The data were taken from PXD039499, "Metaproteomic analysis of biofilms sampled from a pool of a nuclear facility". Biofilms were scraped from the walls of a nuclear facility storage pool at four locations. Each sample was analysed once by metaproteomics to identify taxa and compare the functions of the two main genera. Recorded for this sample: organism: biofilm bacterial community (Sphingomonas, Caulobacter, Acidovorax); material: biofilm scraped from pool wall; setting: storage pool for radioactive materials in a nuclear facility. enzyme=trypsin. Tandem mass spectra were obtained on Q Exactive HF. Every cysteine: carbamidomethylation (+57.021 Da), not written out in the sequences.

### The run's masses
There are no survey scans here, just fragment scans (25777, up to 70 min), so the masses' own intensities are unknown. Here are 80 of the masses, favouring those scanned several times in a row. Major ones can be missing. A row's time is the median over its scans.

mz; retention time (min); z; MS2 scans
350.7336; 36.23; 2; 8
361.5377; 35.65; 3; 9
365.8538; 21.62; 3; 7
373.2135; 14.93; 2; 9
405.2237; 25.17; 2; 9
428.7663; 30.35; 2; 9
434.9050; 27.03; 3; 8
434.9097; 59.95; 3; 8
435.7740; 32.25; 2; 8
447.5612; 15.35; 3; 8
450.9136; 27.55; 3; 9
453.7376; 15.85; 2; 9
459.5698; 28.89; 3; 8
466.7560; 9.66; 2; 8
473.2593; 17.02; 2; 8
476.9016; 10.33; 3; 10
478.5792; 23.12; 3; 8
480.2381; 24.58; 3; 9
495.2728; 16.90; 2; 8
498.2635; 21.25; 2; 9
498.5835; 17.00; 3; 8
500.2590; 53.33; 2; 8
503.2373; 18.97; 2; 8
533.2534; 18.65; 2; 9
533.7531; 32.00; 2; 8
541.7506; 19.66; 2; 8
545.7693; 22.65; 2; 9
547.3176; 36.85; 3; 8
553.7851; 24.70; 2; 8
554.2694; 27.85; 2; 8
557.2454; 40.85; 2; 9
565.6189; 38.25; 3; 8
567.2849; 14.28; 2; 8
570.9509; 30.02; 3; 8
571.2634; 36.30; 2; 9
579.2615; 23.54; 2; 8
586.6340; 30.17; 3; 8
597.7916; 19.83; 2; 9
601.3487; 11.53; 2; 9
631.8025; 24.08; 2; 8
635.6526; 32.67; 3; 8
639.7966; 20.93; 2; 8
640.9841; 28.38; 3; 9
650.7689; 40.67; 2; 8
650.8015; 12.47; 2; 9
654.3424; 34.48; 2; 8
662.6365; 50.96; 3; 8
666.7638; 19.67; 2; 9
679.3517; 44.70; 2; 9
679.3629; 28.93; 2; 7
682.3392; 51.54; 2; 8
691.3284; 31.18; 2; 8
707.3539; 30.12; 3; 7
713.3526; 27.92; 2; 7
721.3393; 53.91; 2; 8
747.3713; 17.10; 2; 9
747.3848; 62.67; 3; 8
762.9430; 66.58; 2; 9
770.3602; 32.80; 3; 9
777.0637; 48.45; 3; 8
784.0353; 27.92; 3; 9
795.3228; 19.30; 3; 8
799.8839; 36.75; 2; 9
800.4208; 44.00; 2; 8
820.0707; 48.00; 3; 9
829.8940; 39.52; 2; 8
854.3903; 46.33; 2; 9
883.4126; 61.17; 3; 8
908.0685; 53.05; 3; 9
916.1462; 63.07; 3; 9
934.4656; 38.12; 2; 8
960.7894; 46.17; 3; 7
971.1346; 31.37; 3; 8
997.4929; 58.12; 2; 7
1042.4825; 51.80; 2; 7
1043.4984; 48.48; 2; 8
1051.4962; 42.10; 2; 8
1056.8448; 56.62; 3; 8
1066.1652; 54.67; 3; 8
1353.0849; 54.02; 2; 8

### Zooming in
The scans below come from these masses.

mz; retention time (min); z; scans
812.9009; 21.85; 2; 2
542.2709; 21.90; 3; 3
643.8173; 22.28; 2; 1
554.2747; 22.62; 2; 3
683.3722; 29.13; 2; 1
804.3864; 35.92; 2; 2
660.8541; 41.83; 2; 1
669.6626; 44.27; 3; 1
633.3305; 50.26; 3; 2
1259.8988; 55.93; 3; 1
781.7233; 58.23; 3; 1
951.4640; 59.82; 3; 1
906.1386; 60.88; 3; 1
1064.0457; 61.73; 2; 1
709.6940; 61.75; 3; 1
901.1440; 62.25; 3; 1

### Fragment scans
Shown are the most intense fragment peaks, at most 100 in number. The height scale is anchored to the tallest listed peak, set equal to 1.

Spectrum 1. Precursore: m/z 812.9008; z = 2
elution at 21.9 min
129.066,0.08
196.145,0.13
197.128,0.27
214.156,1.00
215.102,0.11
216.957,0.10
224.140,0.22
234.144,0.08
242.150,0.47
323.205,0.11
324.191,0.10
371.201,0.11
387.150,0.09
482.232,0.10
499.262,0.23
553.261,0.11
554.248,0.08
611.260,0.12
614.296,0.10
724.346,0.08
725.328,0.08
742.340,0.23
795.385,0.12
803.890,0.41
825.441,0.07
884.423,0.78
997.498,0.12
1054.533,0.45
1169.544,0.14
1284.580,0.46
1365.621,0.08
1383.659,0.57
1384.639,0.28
ID: QIVDDGLAAQDQHSK, secure, 99%
Ions assigned: a2 = 214.156, int. VD = 215.102, b2-H2O = 224.140, y2 = 234.144, b2 = 242.150, b3-H2O = 323.205, b3-NH3 = 324.191, y3 = 371.201, int. VDDG = 387.150, y4-NH3 = 482.232, y4 = 499.262, b5-H2O = 553.261, b5-NH3 = 554.248, b6-NH3 = 611.260, y5 = 614.296, b7-NH3 = 724.346, y6-NH3 = 725.328, y6 = 742.340, b8-NH3 = 795.385, parent-H2O 2+ = 803.890, y8 = 884.423, y9 = 997.498, y10 = 1054.533, y11 = 1169.544, y12 = 1284.580, y13-H2O = 1365.621, y13 = 1383.659

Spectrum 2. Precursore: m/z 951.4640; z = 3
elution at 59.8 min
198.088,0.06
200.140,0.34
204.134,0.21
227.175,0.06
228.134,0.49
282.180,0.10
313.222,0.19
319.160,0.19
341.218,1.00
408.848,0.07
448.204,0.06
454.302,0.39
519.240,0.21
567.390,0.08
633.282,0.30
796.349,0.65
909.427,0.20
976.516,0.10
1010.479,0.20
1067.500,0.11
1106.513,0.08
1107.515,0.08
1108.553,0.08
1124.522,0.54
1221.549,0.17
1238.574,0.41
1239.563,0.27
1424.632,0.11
ID: NLLILQGFSQDGAAWNGGTIYNAEDGK, secure, 99%
Ions assigned: a2 = 200.140, y2 = 204.134, int. LL = 227.175, b2 = 228.134, a3 = 313.222, y3 = 319.160, b3 = 341.218, y4 = 448.204, b4 = 454.302, y5 = 519.240, b5 = 567.390, y6 = 633.282, y7 = 796.349, y8 = 909.427, y9 = 1010.479, y10 = 1067.500, y11-H2O = 1106.513, y11-H2O M+1 = 1107.515, y11 = 1124.522, y12-NH3 = 1221.549, y12 = 1238.574, y13 = 1424.632

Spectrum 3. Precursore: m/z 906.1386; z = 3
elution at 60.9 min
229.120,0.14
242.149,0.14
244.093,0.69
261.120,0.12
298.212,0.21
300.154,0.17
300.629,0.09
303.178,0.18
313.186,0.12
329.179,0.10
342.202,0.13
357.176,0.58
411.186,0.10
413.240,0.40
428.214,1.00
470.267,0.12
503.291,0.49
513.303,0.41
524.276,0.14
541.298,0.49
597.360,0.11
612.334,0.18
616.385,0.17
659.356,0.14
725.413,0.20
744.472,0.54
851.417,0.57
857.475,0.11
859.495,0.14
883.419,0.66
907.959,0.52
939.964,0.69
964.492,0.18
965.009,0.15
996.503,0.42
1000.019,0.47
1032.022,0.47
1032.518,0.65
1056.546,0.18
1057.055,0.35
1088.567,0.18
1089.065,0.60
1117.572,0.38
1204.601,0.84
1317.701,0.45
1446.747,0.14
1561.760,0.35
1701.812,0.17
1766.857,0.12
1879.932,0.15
ID: ALQDIIAILGM(ox)DELSEEDKLTVQR, secure, 99%
Ions assigned: int. DI = 229.120, int. LQ = 242.149, int. QD = 244.093, int. IIA = 298.212, y2 = 303.178, b3 = 313.186, int. DII = 342.202, int. LQD = 357.176, b4-NH3 = 411.186, int. DIIA = 413.240, b4 = 428.214, y4 = 503.291, a5 = 513.303, b5-NH3 = 524.276, b5 = 541.298, y5 = 616.385, y11 2+ = 659.356, b7 = 725.413, y6 = 744.472, y15-CH4SO 2+ = 851.417, y7 = 859.495, y15 2+ = 883.419, y16-CH4SO 2+ = 907.959, y16 2+ = 939.964, y17 2+ = 996.503, y18-CH4SO 2+ = 1000.019, y18 2+ = 1032.022, y18 2+ M+1 = 1032.518, y19 2+ = 1088.567, y9 = 1117.572, y10 = 1204.601, y11 = 1317.701, y12 = 1446.747, y13 = 1561.760

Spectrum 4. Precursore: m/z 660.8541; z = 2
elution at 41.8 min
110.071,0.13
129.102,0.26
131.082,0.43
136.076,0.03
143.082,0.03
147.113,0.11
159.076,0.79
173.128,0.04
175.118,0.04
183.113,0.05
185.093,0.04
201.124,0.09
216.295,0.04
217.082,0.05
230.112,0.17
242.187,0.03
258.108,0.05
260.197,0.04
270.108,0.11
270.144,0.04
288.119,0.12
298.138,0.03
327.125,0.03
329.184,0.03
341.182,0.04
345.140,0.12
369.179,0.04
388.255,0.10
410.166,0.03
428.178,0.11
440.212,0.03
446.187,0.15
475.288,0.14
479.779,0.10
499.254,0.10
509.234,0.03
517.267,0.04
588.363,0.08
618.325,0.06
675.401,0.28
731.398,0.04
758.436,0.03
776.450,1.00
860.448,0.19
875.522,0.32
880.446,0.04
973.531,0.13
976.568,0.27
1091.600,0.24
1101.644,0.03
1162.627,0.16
ID: SAADTVTSLSGAIK, secure, 99%
Ions assigned: y1-H2O = 129.102, a2 = 131.082, int. AA = 143.082, y1 = 147.113, b2 = 159.076, int. TV-CO = 173.128, int. TV-H2O = 183.113, int. TV = 201.124, int. DT = 217.082, b3 = 230.112, y2-H2O = 242.187, int. AAD = 258.108, y2 = 260.197, int. ADT-H2O = 270.108, int. ADT = 288.119, b4-H2O = 327.125, int. LSGA = 329.184, b4 = 345.140, y4 = 388.255, b5-H2O = 428.178, b5 = 446.187, y5 = 475.288, y10-H2O 2+ = 479.779, y7 = 675.401, y8-H2O = 758.436, y8 = 776.450, y9 = 875.522, y10 = 976.568, y11 = 1091.600, y12 = 1162.627

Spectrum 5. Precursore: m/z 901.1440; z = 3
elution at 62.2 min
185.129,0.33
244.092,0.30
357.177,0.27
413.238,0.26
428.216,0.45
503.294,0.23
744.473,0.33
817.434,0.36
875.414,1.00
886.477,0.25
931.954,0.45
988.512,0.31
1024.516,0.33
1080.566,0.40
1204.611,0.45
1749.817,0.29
ID: ALQDIIAILGMDELSEEDKLTVQR as its M+1 isotope, probable, 90%
Ions assigned: b2 = 185.129, int. QD = 244.092, int. LQD = 357.177, int. DIIA = 413.238, b4 = 428.216, y4 = 503.294, y6 = 744.473, y15 2+ = 875.414, y16 2+ = 931.954, y17 2+ = 988.512, y19 2+ = 1080.566, y10 = 1204.611, y15 = 1749.817

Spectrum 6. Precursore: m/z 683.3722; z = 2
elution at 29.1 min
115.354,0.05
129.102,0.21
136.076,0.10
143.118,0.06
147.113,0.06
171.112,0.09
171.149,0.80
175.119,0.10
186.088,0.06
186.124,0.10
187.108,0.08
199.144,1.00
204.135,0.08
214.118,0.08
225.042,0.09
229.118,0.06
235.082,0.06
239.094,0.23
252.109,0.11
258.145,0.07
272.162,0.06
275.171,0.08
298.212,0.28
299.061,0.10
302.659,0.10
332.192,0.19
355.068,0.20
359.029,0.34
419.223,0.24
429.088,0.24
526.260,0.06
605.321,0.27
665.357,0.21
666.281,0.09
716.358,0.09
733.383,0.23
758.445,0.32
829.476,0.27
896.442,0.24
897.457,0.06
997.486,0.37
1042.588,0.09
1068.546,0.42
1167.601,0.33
ID: VVVATYQSVSGAGK, secure, 99%
Ions assigned: y1-H2O = 129.102, immonium Y = 136.076, int. VA-CO = 143.118, y1 = 147.113, int. VA = 171.112, a2 = 171.149, int. GAG = 186.088, y2-H2O = 186.124, y2-NH3 = 187.108, b2 = 199.144, y2 = 204.135, y3-NH3 = 258.145, int. VAT = 272.162, y3 = 275.171, b3 = 298.212, y4 = 332.192, y5 = 419.223, y11-NH3 2+ = 526.260, y7 = 605.321, y8-NH3 = 716.358, y8 = 733.383, y9 = 896.442, y10 = 997.486, y12 = 1167.601

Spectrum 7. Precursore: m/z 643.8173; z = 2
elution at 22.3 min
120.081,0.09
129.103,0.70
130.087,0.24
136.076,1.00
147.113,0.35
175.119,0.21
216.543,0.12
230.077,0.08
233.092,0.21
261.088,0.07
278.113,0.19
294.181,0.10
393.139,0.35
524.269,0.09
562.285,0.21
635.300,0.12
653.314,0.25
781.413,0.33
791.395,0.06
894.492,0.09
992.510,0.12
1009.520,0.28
ID: YNDLKEETFK, secure, 99%
Ions assigned: immonium F = 120.081, y1-H2O = 129.103, y1-NH3 = 130.087, immonium Y = 136.076, y1 = 147.113, int. ND = 230.077, b2-NH3 = 261.088, b2 = 278.113, y2 = 294.181, b3 = 393.139, y4 = 524.269, y9 2+ = 562.285, parent-NH3 2+ = 635.300, y5 = 653.314, y6 = 781.413, y7 = 894.492, y8 = 1009.520

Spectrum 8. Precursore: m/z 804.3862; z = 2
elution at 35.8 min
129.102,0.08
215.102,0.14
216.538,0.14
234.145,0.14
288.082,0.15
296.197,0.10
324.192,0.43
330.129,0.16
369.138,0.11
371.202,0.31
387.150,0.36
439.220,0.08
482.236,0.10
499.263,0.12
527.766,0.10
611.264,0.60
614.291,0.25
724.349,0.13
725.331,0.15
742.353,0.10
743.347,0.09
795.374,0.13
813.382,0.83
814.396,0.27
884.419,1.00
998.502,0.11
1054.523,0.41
Relative to scan 1, the neutral mass is about 17.03 Da lighter. Shared peaks include scan 1's y2, y3, y4, y5, y6, y8 and y10.
ID: (pyro)-QIVDDGLAAQDQHSK, secure, 99%
Ions assigned: y1-H2O = 129.102, int. VD = 215.102, y2 = 234.145, int. DDG = 288.082, a3 = 296.197, b3 = 324.192, int. VDD = 330.129, y3 = 371.202, int. VDDG = 387.150, b4 = 439.220, y4-NH3 = 482.236, y4 = 499.263, y10 2+ = 527.766, b6 = 611.264, y5 = 614.291, b7 = 724.349, y6-NH3 = 725.331, y6 = 742.353, b8 = 795.374, y7 = 813.382, y8 = 884.419, y10 = 1054.523

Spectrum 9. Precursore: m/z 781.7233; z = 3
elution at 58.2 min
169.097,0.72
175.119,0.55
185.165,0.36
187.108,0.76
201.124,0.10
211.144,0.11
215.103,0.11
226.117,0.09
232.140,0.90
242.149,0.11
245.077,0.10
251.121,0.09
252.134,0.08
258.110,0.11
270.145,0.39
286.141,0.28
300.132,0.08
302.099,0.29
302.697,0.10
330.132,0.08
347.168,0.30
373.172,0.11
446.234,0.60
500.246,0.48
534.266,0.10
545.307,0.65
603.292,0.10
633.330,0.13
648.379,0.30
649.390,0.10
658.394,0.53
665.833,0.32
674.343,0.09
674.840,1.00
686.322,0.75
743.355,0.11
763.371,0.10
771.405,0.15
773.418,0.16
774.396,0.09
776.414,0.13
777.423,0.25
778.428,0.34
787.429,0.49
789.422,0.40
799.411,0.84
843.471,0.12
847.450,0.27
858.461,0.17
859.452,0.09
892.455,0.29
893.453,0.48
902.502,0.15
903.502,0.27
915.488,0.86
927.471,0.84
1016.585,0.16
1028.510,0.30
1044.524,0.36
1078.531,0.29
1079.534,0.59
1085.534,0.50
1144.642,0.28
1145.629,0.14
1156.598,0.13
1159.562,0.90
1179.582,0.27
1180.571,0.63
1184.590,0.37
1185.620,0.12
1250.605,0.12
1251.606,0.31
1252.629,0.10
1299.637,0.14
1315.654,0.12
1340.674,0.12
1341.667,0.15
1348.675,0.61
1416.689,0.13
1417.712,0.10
ID: RVEDWIQTGVDEGAELVVDGR, secure, 99%
Ions assigned: y1 = 175.119, int. VD-CO = 187.108, int. VD = 215.103, y2 = 232.140, int. IQ = 242.149, int. ED = 245.077, int. EGA = 258.110, int. DEG = 302.099, y3 = 347.168, int. TGVD = 373.172, y4 = 446.234, b4 = 500.246, b9-H2O 2+ = 534.266, y5 = 545.307, y6 = 658.394, b5 = 686.322, b13 2+ = 743.355, y7 = 787.429, b6 = 799.411, y8 = 858.461, y9 = 915.488, b7 = 927.471, b8 = 1028.510, y10 = 1044.524, b9 = 1085.534, y11 = 1159.562, b10 = 1184.590, b11 = 1299.637, y13 = 1315.654, y14 = 1416.689
Another precursor seems to contribute: DLGMGALLGVSQGSVR (2+), giving b3 = 286.141, y6 = 633.330, b8 = 771.405, y8 = 789.422, y9 = 902.502

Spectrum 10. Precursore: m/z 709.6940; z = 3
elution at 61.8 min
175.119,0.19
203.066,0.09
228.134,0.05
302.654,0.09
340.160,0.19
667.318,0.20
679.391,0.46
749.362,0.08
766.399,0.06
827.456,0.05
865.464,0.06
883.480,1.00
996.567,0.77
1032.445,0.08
ID: SDYPNQVNNVIGFPFIFR, probable, 90%
Ions assigned: y1 = 175.119, b2 = 203.066, int. QV = 228.134, int. PNQ = 340.160, int. PNQVNN = 667.318, y5 = 679.391, y7 = 883.480, y8 = 996.567, b9 = 1032.445

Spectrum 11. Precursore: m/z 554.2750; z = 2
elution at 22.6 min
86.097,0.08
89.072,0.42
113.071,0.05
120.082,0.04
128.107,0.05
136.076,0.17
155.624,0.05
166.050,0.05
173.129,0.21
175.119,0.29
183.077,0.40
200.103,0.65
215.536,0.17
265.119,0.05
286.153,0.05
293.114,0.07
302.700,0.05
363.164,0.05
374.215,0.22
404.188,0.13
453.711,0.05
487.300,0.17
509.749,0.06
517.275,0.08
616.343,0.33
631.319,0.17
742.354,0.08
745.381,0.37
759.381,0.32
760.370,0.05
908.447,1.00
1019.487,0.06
ID: AQYEEIAQR, secure, 99%
Ions assigned: immonium L/I = 86.097, immonium Y = 136.076, y1 = 175.119, b2-NH3 = 183.077, b2 = 200.103, int. YE-CO = 265.119, y2-NH3 = 286.153, int. YE = 293.114, b3 = 363.164, y3 = 374.215, y4 = 487.300, y8-H2O 2+ = 509.749, y5 = 616.343, y6 = 745.381, y7 = 908.447, y8-NH3 = 1019.487
Another precursor seems to contribute: VTM(ox)QNLNDR (2+), giving y3 = 404.188, y4 = 517.275, y5 = 631.319, y6 = 759.381

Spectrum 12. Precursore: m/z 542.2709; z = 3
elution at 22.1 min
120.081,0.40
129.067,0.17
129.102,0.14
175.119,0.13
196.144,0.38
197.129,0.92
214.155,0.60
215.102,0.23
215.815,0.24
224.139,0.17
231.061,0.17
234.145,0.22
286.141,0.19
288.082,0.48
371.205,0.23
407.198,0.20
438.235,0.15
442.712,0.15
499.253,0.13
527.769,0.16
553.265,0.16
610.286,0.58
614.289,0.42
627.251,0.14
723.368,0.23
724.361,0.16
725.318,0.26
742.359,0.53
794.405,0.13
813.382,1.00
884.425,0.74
The same neutral mass as scan 1, at another charge and at about the same time. Shared peaks include scan 1's y2, y3, y4, y5 and y8.
ID: QIVDDGLAAQDQHSK, secure, 99%
Ions assigned: y1-H2O = 129.102, a2 = 214.155, int. VD = 215.102, b2-H2O = 224.139, int. DD = 231.061, y2 = 234.145, int. DGL = 286.141, int. DDG = 288.082, y3 = 371.205, y7 2+ = 407.198, b4-H2O = 438.235, y8 2+ = 442.712, y4 = 499.253, y10 2+ = 527.769, b5-H2O = 553.265, b6-H2O = 610.286, y5 = 614.289, b7-H2O = 723.368, b7-NH3 = 724.361, y6-NH3 = 725.318, y6 = 742.359, b8-H2O = 794.405, y7 = 813.382, y8 = 884.425

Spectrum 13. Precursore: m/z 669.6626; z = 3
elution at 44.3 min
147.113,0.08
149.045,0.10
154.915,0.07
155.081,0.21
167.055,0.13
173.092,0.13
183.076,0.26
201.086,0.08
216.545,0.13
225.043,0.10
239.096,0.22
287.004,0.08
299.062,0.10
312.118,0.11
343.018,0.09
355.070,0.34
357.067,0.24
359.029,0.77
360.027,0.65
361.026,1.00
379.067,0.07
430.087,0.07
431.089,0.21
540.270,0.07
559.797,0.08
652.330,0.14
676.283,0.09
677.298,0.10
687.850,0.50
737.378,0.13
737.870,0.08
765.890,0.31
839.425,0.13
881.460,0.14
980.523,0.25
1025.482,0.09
ID: EAEFGVAGEHVEVIETYK, secure, 99%
Ions assigned: y1 = 147.113, a2 = 173.092, b2-H2O = 183.076, b2 = 201.086, b3-H2O = 312.118, y4 = 540.270, y11 2+ = 652.330, y12 2+ = 687.850, y13 2+ = 737.378, y14 2+ = 765.890, y15 2+ = 839.425, y7 = 881.460, y8 = 980.523

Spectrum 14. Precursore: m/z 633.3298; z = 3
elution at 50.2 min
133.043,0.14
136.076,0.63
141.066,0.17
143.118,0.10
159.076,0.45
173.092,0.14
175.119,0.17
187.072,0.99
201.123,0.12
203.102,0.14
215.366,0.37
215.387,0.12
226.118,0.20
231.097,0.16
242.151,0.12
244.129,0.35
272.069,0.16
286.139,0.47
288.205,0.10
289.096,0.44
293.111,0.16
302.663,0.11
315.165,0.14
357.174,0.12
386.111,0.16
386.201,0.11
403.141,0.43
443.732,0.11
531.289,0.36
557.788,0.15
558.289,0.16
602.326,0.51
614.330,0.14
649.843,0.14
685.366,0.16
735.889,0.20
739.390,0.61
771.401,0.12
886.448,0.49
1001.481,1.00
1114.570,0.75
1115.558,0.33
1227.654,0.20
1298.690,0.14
ID: GEVAATAALLDFHAGEAVR, secure, 99%
Ions assigned: a2 = 159.076, int. AT = 173.092, y1 = 175.119, b2 = 187.072, int. AAT-H2O = 226.118, int. VAA = 242.151, int. AAT = 244.129, b3 = 286.139, int. AATA = 315.165, b4 = 357.174, y8 2+ = 443.732, y5 = 531.289, y10 2+ = 557.788, y10 2+ M+1 = 558.289, y6 = 602.326, y11 2+ = 614.330, y12 2+ = 649.843, y13 2+ = 685.366, y14 2+ = 735.889, y7 = 739.390, y15 2+ = 771.401, y8 = 886.448, y9 = 1001.481, y10 = 1114.570, y11 = 1227.654, y12 = 1298.690

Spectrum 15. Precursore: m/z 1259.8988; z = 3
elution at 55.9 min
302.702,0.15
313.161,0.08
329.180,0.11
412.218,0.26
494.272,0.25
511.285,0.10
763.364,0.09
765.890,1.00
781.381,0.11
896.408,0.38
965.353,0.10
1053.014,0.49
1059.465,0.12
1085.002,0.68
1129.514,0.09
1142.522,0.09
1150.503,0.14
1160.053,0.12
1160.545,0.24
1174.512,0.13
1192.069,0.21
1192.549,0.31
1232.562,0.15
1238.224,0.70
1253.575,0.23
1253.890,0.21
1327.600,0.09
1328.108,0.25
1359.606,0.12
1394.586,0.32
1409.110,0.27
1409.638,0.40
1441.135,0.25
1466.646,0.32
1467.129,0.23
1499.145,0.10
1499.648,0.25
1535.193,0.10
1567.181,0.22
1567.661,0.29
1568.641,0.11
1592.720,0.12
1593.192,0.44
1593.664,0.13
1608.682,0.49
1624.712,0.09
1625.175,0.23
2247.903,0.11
ID: TGVATVDHDYGYDVDGVM(ox)GYDFGGFRLETEVGYR as its M+1 isotope, probable, 90%
Ions assigned: b4 = 329.180, b5-H2O = 412.218, y4 = 494.272, b6-H2O = 511.285, b8-H2O = 763.364, y13 2+ = 765.890, b8 = 781.381, b9 = 896.408, b10 = 1059.465, y19 2+ = 1085.002, y20 2+ = 1142.522, parent-CH4SO 3+ = 1238.224, parent-H2O 3+ = 1253.575, parent-NH3 3+ = 1253.890, y24-CH4SO 2+ = 1327.600, y24-CH4SO 2+ M+1 = 1328.108, y24 2+ = 1359.606, b13 = 1394.586, y25 2+ = 1441.135, y27 2+ = 1567.181, b15 = 1608.682, y28 2+ = 1624.712

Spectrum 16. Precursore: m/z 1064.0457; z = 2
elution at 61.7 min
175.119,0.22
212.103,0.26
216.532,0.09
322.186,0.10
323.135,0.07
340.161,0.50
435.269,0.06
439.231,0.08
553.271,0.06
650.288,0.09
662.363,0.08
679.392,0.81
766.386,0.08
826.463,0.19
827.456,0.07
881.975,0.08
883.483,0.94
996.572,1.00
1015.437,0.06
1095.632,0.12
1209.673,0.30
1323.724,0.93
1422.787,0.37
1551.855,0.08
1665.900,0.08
Same neutral mass as scan 10, in a different charge state and at about the same time. The peaks in common include that scan's y1, y5, y7 and y8.
ID: SDYPNQVNNVIGFPFIFR, probable, 90%
Ions assigned: y1 = 175.119, int. PN = 212.103, y2 = 322.186, int. PNQ = 340.161, y3 = 435.269, int. PNQV = 439.231, int. PNQVN = 553.271, y11 2+ = 662.363, y5 = 679.392, y6 = 826.463, y7 = 883.483, y8 = 996.572, y9 = 1095.632, y10 = 1209.673, y11 = 1323.724, y12 = 1422.787

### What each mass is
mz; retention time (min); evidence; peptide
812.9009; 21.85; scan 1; QIVDDGLAAQDQHSK
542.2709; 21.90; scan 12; QIVDDGLAAQDQHSK
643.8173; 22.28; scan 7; YNDLKEETFK
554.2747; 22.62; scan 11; AQYEEIAQR
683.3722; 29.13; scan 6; VVVATYQSVSGAGK
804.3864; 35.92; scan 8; (pyro)-QIVDDGLAAQDQHSK
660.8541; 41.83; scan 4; SAADTVTSLSGAIK
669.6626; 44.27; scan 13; EAEFGVAGEHVEVIETYK
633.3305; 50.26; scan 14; GEVAATAALLDFHAGEAVR
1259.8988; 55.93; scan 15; TGVATVDHDYGYDVDGVM(ox)GYDFGGFRLETEVGYR as its M+1 isotope
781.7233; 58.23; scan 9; RVEDWIQTGVDEGAELVVDGR
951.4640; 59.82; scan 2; NLLILQGFSQDGAAWNGGTIYNAEDGK
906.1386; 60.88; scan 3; ALQDIIAILGM(ox)DELSEEDKLTVQR
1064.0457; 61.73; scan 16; SDYPNQVNNVIGFPFIFR
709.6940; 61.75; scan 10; SDYPNQVNNVIGFPFIFR
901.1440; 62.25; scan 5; ALQDIIAILGMDELSEEDKLTVQR as its M+1 isotope